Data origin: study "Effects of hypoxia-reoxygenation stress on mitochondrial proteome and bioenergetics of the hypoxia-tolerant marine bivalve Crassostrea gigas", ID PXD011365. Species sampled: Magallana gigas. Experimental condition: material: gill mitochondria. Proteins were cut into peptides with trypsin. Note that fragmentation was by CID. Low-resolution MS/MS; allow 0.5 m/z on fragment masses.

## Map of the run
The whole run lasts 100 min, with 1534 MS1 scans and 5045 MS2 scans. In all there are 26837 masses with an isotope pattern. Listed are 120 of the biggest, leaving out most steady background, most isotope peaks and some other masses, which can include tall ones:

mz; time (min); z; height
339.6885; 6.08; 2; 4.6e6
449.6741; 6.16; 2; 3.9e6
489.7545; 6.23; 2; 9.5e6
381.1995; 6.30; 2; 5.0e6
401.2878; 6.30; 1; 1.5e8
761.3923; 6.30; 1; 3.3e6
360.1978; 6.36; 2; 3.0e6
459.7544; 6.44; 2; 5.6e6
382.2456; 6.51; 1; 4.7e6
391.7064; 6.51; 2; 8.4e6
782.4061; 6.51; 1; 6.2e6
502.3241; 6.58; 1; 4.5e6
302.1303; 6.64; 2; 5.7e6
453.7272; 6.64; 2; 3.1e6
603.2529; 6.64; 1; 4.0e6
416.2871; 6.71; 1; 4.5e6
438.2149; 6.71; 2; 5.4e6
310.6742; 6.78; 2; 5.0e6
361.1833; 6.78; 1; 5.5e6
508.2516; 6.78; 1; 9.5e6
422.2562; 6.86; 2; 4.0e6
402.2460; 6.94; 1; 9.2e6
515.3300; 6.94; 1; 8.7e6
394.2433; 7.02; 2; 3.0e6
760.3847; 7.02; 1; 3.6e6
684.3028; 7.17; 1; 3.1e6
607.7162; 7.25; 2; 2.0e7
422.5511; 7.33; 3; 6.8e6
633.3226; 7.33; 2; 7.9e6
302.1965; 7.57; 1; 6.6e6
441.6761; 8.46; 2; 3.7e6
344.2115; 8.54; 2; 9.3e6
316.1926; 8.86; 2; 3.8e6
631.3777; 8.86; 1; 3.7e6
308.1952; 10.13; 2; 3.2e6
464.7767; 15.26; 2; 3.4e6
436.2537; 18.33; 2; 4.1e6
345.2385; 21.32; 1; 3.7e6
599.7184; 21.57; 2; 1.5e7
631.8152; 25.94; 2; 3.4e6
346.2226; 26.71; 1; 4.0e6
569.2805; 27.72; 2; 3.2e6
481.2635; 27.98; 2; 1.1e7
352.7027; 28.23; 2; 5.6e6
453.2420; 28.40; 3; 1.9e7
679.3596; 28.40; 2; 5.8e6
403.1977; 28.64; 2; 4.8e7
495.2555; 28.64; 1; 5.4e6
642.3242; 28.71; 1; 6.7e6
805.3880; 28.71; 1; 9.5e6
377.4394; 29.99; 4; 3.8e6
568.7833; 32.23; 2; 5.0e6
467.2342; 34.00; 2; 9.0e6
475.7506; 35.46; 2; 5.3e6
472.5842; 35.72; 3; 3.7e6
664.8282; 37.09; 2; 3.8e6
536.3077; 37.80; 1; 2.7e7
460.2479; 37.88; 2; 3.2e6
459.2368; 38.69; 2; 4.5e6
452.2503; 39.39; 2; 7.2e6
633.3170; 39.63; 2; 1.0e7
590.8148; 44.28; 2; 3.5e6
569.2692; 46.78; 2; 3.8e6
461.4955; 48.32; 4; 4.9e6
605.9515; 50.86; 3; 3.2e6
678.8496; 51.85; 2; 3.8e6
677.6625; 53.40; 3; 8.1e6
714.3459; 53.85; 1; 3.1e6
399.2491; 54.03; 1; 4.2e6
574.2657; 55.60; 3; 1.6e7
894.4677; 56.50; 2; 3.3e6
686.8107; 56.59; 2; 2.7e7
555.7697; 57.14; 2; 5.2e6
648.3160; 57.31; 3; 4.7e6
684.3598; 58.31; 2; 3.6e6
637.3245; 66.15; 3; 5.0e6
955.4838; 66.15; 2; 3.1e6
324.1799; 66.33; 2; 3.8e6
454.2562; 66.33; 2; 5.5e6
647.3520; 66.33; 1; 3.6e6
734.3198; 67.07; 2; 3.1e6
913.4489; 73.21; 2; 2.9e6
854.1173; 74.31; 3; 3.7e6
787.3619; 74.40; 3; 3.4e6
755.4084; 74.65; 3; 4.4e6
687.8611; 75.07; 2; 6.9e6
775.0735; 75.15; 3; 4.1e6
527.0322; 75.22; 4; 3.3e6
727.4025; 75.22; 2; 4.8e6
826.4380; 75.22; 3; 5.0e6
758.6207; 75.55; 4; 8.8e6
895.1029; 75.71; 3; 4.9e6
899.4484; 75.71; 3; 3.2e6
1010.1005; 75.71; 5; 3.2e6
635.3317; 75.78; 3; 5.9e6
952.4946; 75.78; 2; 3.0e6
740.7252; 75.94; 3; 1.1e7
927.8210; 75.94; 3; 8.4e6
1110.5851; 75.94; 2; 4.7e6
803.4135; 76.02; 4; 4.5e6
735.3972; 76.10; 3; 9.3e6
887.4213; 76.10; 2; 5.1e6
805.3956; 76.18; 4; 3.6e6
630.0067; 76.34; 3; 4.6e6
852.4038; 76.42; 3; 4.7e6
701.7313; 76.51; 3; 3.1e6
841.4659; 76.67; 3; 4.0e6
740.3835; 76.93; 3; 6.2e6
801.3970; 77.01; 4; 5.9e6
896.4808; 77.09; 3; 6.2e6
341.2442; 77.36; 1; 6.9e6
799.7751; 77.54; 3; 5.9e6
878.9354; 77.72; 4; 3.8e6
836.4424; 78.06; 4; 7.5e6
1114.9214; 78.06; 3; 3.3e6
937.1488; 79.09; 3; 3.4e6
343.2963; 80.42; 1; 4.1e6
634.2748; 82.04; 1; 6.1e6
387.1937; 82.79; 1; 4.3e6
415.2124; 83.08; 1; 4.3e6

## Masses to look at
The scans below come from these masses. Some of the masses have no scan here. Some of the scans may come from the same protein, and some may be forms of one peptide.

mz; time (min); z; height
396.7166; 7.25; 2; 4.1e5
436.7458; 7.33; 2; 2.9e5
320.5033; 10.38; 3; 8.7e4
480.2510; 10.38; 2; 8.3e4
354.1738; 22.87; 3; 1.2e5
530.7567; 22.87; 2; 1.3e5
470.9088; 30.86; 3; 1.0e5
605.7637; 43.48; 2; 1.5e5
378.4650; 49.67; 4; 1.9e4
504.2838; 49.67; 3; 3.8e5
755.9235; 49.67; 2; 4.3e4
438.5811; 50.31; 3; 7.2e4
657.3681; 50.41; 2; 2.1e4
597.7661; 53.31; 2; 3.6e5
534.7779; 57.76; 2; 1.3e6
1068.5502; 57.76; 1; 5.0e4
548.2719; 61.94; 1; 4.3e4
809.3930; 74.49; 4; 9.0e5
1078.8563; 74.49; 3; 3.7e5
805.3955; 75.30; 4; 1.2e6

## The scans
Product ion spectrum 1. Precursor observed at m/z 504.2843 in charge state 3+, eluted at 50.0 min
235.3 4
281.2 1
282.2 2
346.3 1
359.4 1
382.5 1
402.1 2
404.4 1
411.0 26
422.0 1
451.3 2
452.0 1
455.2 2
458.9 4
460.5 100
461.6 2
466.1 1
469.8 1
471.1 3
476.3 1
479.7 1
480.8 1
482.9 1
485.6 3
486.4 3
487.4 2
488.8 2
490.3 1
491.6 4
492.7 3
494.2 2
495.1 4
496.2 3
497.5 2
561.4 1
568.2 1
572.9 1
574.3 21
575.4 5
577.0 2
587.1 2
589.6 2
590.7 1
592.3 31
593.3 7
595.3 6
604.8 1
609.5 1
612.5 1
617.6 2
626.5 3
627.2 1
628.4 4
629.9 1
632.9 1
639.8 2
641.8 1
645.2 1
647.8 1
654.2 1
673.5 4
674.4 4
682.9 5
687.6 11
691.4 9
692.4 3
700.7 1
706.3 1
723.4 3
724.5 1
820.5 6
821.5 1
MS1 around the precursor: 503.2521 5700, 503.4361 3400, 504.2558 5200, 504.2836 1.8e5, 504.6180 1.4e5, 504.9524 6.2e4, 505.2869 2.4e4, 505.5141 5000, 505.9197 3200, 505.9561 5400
Identified fragments: y6 723.4 | y7 820.5 | y7²⁺ 411.0 | y8²⁺ 460.5 | y12²⁺ 687.6 | b2 235.3 | b5 592.3 | b6 691.4 | b10²⁺ 577.0 | b11²⁺ 626.5 | b12²⁺ 682.9 | y10²⁺ or b5-H2O 574.3 | b5 isotope 593.3 | b6 isotope 692.4 | y6 isotope 724.5 | y7 isotope 821.5
Best candidate: HPEIDVPNLHVIK
Certainty: high, 99%
Alternatives: n/a

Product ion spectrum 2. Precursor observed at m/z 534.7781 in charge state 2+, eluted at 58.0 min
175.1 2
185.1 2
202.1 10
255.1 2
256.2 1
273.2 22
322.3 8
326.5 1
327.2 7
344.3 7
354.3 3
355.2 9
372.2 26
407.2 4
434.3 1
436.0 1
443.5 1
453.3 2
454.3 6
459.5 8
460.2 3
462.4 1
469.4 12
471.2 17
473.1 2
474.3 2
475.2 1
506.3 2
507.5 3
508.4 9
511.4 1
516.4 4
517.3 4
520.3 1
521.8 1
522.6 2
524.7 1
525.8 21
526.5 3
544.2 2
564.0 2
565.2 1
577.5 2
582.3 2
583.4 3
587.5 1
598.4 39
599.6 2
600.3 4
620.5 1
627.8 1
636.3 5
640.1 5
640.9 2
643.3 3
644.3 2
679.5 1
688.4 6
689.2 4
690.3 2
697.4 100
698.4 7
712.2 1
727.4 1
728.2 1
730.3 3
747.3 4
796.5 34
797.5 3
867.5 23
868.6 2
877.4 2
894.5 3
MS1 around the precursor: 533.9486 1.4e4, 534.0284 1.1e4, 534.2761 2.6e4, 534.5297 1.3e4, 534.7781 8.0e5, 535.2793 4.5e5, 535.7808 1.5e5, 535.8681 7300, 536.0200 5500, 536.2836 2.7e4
Identified fragments: y2 322.3 | y3 469.4 | y4 598.4 | y5 697.4 | y6 796.5 | y7 867.5 | b2 202.1 | b3 273.2 | b4 372.2 | b5 471.2 | b6 600.3 | b7 747.3 | b8 894.5 | b3-H2O 255.1 | b4-H2O 354.3 | b4-NH3 355.2 | b5-NH3 454.3 | b6-NH3 583.4 | a4 344.3 | p-H2O²⁺ 525.8 | y4 isotope 599.6 | y5 isotope 698.4 | y6 isotope 797.5 | y7 isotope 868.6
Best candidate: SNAVVEFFR
Certainty: high, 99%
Alternatives: n/a

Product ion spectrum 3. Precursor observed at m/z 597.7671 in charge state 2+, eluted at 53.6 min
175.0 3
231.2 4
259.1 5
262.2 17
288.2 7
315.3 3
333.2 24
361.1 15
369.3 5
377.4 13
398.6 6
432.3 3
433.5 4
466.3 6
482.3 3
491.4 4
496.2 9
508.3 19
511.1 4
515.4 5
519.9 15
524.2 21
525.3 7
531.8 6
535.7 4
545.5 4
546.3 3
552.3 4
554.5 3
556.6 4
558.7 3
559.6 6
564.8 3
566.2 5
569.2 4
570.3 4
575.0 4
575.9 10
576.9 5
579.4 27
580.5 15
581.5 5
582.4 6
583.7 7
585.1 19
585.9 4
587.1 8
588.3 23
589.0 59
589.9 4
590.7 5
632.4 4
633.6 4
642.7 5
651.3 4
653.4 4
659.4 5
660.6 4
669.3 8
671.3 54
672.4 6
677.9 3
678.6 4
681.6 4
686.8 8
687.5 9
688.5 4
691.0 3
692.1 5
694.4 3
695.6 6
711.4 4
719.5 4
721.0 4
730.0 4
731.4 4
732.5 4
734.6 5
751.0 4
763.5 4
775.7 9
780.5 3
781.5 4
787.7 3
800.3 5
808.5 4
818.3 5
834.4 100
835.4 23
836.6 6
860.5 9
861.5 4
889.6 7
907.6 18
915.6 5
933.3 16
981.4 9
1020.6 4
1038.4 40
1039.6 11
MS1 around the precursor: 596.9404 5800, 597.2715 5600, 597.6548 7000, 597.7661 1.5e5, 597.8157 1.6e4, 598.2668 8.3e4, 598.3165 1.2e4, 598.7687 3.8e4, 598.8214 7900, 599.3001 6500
Identified fragments: y2 262.2 | y3 377.4 | y4 508.3 | y5 671.3 | y6 834.4 | y7 981.4 | y8 1038.4 | y8²⁺ 519.9 | b4 361.1 | b5 524.2 | b6 687.5 | b7 818.3 | b8 933.3 | b6-H2O 669.3 | a4 333.2 | a5 496.2 | p-H2O²⁺ 589.0 | b5 isotope 525.3 | y5 isotope 672.4 | b6 isotope 688.5 | y6 isotope 835.4 | y8 isotope 1039.6
Best candidate: GVGFYYMDSR
Certainty: high, 99%
Alternatives: n/a

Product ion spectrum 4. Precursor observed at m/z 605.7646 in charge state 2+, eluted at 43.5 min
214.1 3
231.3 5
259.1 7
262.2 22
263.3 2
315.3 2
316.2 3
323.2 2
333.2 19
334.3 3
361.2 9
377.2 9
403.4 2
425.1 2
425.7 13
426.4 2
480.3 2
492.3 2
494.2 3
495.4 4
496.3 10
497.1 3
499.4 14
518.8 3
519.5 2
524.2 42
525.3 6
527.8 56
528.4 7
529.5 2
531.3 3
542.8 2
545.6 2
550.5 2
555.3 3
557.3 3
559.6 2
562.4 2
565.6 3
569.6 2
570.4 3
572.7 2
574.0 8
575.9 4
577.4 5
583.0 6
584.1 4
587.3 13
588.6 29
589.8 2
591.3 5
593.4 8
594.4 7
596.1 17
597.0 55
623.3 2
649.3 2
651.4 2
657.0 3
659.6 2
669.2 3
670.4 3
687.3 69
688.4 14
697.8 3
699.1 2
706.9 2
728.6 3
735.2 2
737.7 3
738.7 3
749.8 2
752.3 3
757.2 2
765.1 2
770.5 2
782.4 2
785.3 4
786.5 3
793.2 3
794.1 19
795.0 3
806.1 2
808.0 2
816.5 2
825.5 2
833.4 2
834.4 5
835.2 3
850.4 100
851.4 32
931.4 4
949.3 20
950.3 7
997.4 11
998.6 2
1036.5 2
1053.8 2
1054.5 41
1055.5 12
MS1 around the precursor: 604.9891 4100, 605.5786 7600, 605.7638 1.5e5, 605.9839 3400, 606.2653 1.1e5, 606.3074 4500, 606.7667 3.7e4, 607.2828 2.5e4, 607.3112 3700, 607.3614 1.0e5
Compared with scan 3, the neutral mass is about 15.99 Da heavier. The peaks in common include scan 3's b4, y2 and y3. Moved by the same mass: scan 3's b7 to 834.4, b8 to 949.3, y5 to 687.3, y6 to 850.4, y7 to 997.4.
Identified fragments: y2 262.2 | y3 377.2 | y5 687.3 | y6 850.4 | y6²⁺ 425.7 | y7 997.4 | y7²⁺ 499.4 | y8 1054.5 | y8²⁺ 527.8 | b3 214.1 | b4 361.2 | b7 834.4 | b8 949.3 | y6-NH3 833.4 | b8-H2O 931.4 | a4 333.2 | a5 496.3 | y4 or b5 524.2 | p-H2O²⁺ 597.0 | y5 isotope 688.4 | b7 isotope 835.2 | y6 isotope 851.4 | b8 isotope 950.3 | y8 isotope 1055.5
Best candidate: GVGFYYM[+15.9949]DSR
Certainty: high, 99%
Alternatives: n/a

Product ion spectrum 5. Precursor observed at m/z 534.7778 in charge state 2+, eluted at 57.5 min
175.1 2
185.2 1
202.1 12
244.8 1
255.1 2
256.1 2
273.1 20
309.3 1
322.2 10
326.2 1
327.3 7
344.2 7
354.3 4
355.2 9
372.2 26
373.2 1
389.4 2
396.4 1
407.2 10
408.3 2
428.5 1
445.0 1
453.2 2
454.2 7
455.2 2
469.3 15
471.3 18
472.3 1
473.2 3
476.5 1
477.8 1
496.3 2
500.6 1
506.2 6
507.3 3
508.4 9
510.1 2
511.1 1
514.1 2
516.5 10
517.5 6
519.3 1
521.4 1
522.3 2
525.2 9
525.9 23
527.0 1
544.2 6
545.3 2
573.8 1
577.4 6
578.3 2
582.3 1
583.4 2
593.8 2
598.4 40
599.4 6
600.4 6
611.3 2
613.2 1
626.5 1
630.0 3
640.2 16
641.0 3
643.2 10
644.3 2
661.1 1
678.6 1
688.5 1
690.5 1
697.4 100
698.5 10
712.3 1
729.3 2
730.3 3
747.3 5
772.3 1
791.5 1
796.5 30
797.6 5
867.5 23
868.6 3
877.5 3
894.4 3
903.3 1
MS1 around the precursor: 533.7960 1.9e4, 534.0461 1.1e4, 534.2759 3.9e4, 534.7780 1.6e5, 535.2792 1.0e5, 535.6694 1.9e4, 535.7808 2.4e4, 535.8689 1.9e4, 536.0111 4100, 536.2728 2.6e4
The same precursor as scan 2 and at about the same time. The peaks in common include that scan's b7, b8, y2, y3, y4, y5, y6 and y7.
Identified fragments: y2 322.2 | y3 469.3 | y4 598.4 | y5 697.4 | y6 796.5 | y7 867.5 | b2 202.1 | b3 273.1 | b4 372.2 | b5 471.3 | b6 600.4 | b7 747.3 | b8 894.4 | b3-H2O 255.1 | b4-H2O 354.3 | b4-NH3 355.2 | b5-NH3 454.2 | b6-NH3 583.4 | b7-NH3 730.3 | b8-NH3 877.5 | a4 344.2 | p-H2O²⁺ 525.9 | b4 isotope 373.2 | b5-NH3 isotope 455.2 | b5 isotope 472.3 | y4 isotope 599.4 | y5 isotope 698.5 | y6 isotope 797.6 | y7 isotope 868.6
Best candidate: SNAVVEFFR
Certainty: high, 99%
Alternatives: n/a

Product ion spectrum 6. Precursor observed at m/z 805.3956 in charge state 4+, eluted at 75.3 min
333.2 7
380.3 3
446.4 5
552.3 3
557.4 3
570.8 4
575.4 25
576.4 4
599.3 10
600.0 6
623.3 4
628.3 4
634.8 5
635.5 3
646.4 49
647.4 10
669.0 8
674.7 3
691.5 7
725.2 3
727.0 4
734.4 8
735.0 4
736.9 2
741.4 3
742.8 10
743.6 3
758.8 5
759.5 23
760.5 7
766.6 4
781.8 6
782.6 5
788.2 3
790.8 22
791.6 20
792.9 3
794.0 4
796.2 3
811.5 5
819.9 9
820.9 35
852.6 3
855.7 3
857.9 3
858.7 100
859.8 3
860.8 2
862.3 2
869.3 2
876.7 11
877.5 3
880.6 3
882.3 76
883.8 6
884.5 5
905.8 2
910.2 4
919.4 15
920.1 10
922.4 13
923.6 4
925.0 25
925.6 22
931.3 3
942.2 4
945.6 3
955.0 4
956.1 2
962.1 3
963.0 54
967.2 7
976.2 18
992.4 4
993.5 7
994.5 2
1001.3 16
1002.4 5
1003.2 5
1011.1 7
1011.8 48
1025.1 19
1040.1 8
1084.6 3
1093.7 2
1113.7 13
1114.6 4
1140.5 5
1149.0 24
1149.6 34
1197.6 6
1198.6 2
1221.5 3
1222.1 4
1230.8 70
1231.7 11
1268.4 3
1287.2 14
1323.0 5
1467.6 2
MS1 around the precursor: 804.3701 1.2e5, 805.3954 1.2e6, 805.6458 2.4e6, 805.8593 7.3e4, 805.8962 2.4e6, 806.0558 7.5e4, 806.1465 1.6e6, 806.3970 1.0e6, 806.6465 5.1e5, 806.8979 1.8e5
Identified fragments: y3 333.2 | y4 446.4 | y5 575.4 | y6 646.4 | y7 759.5 | y8 922.4 | y9 993.5 | y11 1197.6 | y11²⁺ 599.3 | y15²⁺ 791.6 | y17²⁺ 876.7 | y18²⁺ 942.2 | b12²⁺ 669.0 | b13 1467.6 | b13²⁺ 734.4 | b14²⁺ 790.8 | b17²⁺ 919.4 | b18²⁺ 976.2 | b19²⁺ 1011.8 | b20²⁺ 1040.1 | b21²⁺ 1113.7 | b22²⁺ 1149.0 | b23²⁺ 1230.8 | b24²⁺ 1287.2 | y6-H2O 628.3 | y7-H2O 741.4 | y5 isotope 576.4 | y6 isotope 647.4 | y7 isotope 760.5 | y8 isotope 923.6 | y9 isotope 994.5 | y11 isotope 1198.6
Best candidate: VLTEAGTKEDEYMIGEAIAGM[+15.9949]AYLAELDAK
Certainty: high, 99%
Alternatives: n/a

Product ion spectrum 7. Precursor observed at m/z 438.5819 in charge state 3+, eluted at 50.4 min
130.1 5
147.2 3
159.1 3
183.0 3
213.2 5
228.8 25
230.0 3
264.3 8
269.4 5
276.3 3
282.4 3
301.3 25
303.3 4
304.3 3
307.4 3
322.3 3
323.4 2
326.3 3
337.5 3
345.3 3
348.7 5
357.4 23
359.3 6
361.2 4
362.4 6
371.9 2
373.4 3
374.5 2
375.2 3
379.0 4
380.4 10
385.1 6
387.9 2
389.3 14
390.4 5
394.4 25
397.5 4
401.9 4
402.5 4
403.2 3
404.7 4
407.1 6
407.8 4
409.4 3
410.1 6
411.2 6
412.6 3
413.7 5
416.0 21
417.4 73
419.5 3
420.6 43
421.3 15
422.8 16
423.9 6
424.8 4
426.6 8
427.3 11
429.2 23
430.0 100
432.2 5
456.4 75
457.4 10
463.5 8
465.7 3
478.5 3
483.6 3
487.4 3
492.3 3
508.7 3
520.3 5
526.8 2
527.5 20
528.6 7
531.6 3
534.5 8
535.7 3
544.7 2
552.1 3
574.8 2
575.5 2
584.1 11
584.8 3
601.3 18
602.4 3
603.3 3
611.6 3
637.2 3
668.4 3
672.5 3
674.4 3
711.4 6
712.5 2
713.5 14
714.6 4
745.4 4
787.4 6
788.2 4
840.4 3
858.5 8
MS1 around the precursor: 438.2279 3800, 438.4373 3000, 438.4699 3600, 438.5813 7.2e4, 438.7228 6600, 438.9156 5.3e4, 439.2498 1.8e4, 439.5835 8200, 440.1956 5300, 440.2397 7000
Identified fragments: y1 147.2 | y3 359.3 | y4 456.4 | y4²⁺ 228.8 | y5 527.5 | y6 713.5 | y6²⁺ 357.4 | y8²⁺ 463.5 | y10²⁺ 584.1 | b3 389.3 | b5 601.3 | b5²⁺ 301.3 | b6 787.4 | b6²⁺ 394.4 | b7 858.5 | b7²⁺ 430.0 | b7-H2O²⁺ 420.6 | a3 361.2 | imm(W) 159.1 | b3 isotope 390.4 | y4 isotope 457.4 | y5 isotope 528.6 | b5 isotope 602.4 | y6 isotope 714.6
Best candidate: M[+15.9949]KIPDWAPIVK
Certainty: high, 99%
Alternatives: n/a

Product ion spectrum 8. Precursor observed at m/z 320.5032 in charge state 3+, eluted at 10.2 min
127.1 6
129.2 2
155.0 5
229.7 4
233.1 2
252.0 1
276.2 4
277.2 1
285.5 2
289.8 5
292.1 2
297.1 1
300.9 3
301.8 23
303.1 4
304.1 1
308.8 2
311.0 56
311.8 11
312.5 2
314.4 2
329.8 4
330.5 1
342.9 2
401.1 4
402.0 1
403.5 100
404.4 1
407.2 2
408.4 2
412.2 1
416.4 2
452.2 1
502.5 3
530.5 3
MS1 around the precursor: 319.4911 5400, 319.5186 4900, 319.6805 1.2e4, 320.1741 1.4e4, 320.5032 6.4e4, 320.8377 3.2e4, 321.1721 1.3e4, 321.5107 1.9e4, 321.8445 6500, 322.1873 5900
Identified fragments: y2 276.2 | y5²⁺ 329.8 | y6²⁺ 403.5 | y7³⁺ 301.8 | b2 155.0 | b4²⁺ 229.7 | b7²⁺ 407.2 | a2 127.1
Best candidate: GPFRPEEK
Certainty: high, 99%
Alternatives: n/a

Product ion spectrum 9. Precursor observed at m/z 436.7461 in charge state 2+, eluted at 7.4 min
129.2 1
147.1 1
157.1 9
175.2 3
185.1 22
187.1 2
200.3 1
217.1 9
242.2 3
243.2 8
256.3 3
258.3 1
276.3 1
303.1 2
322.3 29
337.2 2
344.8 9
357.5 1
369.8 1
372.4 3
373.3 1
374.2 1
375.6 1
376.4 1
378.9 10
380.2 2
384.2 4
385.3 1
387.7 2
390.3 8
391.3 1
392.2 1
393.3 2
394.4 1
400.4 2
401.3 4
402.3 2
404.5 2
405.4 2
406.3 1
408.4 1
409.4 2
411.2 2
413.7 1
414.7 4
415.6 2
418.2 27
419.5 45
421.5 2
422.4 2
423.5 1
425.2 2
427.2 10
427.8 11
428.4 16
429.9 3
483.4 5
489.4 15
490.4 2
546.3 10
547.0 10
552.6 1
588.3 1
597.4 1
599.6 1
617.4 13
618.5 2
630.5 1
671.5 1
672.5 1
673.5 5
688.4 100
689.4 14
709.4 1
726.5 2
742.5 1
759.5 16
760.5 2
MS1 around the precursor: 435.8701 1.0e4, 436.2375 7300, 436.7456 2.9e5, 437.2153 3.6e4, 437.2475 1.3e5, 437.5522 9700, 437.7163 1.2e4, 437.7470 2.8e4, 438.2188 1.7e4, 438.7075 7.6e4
Identified fragments: y3 390.3 | y4 489.4 | y5 617.4 | y6 688.4 | y6²⁺ 344.8 | y7 759.5 | b2 185.1 | b3 256.3 | b4 384.2 | b5 483.4 | b7 726.5 | a2 157.1 | p-H2O²⁺ 427.8 | b4 isotope 385.3 | y3 isotope 391.3 | y4 isotope 490.4 | y5 isotope 618.5 | y6 isotope 689.4 | y7 isotope 760.5
Best candidate: IAAQVNEK
Certainty: high, 99%
Alternatives: n/a

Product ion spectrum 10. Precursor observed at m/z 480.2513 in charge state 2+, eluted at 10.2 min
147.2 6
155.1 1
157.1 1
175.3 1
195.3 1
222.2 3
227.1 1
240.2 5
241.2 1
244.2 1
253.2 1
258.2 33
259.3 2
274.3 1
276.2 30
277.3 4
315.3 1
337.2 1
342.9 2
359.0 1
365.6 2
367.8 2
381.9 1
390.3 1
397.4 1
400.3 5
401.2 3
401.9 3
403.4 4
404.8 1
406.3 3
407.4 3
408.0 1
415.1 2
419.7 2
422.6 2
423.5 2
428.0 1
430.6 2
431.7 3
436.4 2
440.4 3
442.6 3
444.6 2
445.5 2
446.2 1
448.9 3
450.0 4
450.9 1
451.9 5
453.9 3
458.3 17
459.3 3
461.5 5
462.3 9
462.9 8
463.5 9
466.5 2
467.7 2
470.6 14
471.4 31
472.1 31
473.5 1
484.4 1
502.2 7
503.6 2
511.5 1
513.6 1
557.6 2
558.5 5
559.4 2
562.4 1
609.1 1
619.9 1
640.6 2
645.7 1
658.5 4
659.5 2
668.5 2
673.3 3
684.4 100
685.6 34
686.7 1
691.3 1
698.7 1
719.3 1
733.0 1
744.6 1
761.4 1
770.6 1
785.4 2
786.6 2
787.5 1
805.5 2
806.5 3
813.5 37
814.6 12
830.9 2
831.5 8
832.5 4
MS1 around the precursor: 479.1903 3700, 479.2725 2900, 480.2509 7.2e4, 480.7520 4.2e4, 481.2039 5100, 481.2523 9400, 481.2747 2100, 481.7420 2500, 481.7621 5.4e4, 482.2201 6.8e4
Identified fragments: y1 147.2 | y2 276.2 | y4 502.2 | y5 658.5 | y6 805.5 | b4 458.3 | b6 684.4 | b7 813.5 | y2-H2O 258.2 | a7 785.4 | p-H2O²⁺ 471.4 | p-NH3²⁺ 472.1 | b4 isotope 459.3 | y5 isotope 659.5 | b6 isotope 685.6 | b7 isotope 814.6
Best candidate: GPFRPEEK
Certainty: high, 99%
Alternatives: n/a

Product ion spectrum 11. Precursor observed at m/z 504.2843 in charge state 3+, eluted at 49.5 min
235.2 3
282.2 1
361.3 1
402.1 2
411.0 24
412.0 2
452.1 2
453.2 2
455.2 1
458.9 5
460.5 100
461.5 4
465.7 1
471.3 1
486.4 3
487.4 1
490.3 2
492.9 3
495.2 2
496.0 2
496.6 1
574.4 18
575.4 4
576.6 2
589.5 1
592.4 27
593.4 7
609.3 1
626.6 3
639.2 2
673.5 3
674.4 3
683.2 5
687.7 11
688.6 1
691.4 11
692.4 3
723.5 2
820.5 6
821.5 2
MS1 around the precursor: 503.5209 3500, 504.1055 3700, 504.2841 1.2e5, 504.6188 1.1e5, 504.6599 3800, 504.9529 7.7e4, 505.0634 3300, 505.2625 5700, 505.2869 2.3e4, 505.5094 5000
The same precursor as scan 1. Shared peaks include that scan's b2, b5, b6, y6, y7, y7²⁺, y8²⁺ and y12²⁺.
Identified fragments: y6 723.5 | y7 820.5 | y7²⁺ 411.0 | y8²⁺ 460.5 | y12²⁺ 687.7 | b2 235.2 | b5 592.4 | b6 691.4 | y10²⁺ or b5-H2O 574.4 | b5 isotope 593.4 | b6 isotope 692.4 | y7 isotope 821.5
Best candidate: HPEIDVPNLHVIK
Certainty: high, 99%
Alternatives: n/a

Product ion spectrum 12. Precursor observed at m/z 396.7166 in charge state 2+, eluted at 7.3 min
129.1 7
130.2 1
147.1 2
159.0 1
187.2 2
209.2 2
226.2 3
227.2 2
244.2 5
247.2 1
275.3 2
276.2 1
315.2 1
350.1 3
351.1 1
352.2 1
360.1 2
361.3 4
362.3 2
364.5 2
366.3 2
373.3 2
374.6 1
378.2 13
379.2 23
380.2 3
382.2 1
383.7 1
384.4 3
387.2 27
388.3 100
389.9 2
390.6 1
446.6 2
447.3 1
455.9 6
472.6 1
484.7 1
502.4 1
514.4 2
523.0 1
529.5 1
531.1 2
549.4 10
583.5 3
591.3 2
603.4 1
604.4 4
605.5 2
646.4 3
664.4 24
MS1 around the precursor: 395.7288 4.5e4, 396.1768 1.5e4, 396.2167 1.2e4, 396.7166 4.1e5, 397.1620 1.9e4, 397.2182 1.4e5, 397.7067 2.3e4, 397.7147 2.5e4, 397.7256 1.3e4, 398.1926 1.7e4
Identified fragments: y1 147.1 | y6 664.4 | y1-H2O 129.1 | y4-H2O 384.4 | y5 or b5 549.4
Best candidate: KDFSAPK
Certainty: low, 55%
Alternatives: none of these (low, 45%)

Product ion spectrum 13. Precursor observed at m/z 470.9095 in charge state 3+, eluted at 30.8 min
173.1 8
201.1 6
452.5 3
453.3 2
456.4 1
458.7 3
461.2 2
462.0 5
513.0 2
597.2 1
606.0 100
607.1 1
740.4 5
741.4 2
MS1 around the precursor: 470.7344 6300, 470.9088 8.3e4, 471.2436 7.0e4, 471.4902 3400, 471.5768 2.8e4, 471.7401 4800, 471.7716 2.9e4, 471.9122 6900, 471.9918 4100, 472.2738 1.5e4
Identified fragments: y11²⁺ 513.0 | y12²⁺ 606.0 | b2 201.1 | a2 173.1
Best candidate: TVWSNSGGALGHPK
Certainty: low, 60%
Alternatives: none of these (low, 40%)

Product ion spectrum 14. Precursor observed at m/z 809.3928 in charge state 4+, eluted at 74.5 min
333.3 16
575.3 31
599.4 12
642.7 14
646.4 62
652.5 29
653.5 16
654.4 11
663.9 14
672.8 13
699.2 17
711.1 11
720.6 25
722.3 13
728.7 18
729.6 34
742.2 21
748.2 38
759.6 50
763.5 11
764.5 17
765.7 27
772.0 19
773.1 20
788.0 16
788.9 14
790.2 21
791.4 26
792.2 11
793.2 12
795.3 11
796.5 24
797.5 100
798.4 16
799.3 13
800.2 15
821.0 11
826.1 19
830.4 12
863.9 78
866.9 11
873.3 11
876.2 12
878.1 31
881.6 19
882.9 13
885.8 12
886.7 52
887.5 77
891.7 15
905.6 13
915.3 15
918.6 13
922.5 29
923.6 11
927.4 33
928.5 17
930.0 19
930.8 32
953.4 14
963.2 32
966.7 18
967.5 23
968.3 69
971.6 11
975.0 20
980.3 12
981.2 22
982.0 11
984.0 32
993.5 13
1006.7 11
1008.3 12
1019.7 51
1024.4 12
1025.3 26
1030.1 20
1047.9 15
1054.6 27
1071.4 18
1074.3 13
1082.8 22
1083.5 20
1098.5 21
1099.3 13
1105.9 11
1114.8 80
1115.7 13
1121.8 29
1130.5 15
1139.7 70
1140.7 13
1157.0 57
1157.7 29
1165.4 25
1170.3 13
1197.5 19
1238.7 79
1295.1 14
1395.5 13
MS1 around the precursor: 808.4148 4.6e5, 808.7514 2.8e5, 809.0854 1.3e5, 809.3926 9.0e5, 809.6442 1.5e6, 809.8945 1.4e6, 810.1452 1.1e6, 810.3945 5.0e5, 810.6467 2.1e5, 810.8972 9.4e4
Relative to scan 6, the neutral mass is about 15.99 Da heavier. Recurring here: scan 6's y3, y5, y6, y7, y8, y9, y11 and y15²⁺. Shifted by that mass, divided by the ion's charge: scan 6's b17²⁺ to 927.4, b18²⁺ to 984.0, b19²⁺ to 1019.7, b21²⁺ to 1121.8, b22²⁺ to 1157.0.
Identified fragments: y3 333.3 | y5 575.3 | y6 646.4 | y7 759.6 | y8 922.5 | y9 993.5 | y11 1197.5 | y15²⁺ 791.4 | b17²⁺ 927.4 | b18²⁺ 984.0 | b19²⁺ 1019.7 | b21²⁺ 1121.8 | b22²⁺ 1157.0 | b23²⁺ 1238.7 | b24²⁺ 1295.1 | b26²⁺ 1395.5 | y8 isotope 923.6
Best candidate: VLTEAGTKEDEYM[+15.9949]IGEAIAGM[+15.9949]AYLAELDAK
Certainty: high, 99%
Alternatives: n/a

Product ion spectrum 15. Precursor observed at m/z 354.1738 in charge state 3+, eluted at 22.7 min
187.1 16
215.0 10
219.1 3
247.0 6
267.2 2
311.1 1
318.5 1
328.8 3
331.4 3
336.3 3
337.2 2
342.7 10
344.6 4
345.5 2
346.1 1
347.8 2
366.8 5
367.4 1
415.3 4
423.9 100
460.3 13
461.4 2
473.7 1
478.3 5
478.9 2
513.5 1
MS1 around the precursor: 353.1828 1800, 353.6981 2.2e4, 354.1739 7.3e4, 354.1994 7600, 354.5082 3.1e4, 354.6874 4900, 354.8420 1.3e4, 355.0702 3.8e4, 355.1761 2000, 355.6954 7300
Identified fragments: y5²⁺ 331.4 | y6²⁺ 366.8 | y7²⁺ 423.9 | b2 215.0 | a2 187.1
Best candidate: DVNAHEFTK
Certainty: fairly high, 95%
Alternatives: n/a

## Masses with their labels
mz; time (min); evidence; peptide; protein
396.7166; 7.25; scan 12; KDFSAPK (uncertain); Ribosomal protein S10 (Q70MT4), if the peptide is right
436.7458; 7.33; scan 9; IAAQVNEK; Small ribosomal subunit protein eS19 (A0A8W8L2H8)
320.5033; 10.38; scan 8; GPFRPEEK; Succinate dehydrogenase [ubiquinone] cytochrome b small subunit (K1QRG7)
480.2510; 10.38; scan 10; GPFRPEEK; Succinate dehydrogenase [ubiquinone] cytochrome b small subunit (K1QRG7)
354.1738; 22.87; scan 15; DVNAHEFTK; Small ribosomal subunit protein eS19 (A0A8W8L2H8)
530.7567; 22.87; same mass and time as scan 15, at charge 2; DVNAHEFTK; Small ribosomal subunit protein eS19 (A0A8W8L2H8)
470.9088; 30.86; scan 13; TVWSNSGGALGHPK (uncertain); NADH dehydrogenase [ubiquinone] iron-sulfur protein 6, mitochondrial (K1PZ70), if the peptide is right
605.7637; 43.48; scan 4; GVGFYYM[+15.9949]DSR; Plancitoxin-1 (A0A8W8LCQ8)
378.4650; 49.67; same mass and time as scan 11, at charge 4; HPEIDVPNLHVIK; Ribosomal protein S10 (Q70MT4)
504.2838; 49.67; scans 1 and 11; HPEIDVPNLHVIK; Ribosomal protein S10 (Q70MT4)
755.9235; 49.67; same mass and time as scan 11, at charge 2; HPEIDVPNLHVIK; Ribosomal protein S10 (Q70MT4)
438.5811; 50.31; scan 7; M[+15.9949]KIPDWAPIVK; Small ribosomal subunit protein eS19 (A0A8W8L2H8)
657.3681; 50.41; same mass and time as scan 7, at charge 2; M[+15.9949]KIPDWAPIVK; Small ribosomal subunit protein eS19 (A0A8W8L2H8)
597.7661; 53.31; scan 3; GVGFYYMDSR; Plancitoxin-1 (A0A8W8LCQ8)
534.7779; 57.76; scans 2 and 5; SNAVVEFFR; Succinate dehydrogenase [ubiquinone] cytochrome b small subunit (K1QRG7)
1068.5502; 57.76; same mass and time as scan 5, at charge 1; SNAVVEFFR; Succinate dehydrogenase [ubiquinone] cytochrome b small subunit (K1QRG7)
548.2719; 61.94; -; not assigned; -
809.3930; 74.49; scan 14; VLTEAGTKEDEYM[+15.9949]IGEAIAGM[+15.9949]AYLAELDAK; Uncharacterized protein (A0A8W8M9W7)
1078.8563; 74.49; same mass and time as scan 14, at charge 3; VLTEAGTKEDEYM[+15.9949]IGEAIAGM[+15.9949]AYLAELDAK; Uncharacterized protein (A0A8W8M9W7)
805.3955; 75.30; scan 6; VLTEAGTKEDEYMIGEAIAGM[+15.9949]AYLAELDAK; Uncharacterized protein (A0A8W8M9W7)

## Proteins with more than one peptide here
- Scans 2, 5, 8 and 10: 2 peptides of Succinate dehydrogenase [ubiquinone] cytochrome b small subunit (CGI_10027241, K1QRG7, Magallana gigas). These scans cover residues 48-56 and 65-72 of its 175 residues.
- Scans 7, 9 and 15: 3 peptides of Small ribosomal subunit protein eS19 (A0A8W8L2H8, Magallana gigas). These scans cover residues 385-393, 405-415 and 512-519 of its 527 residues.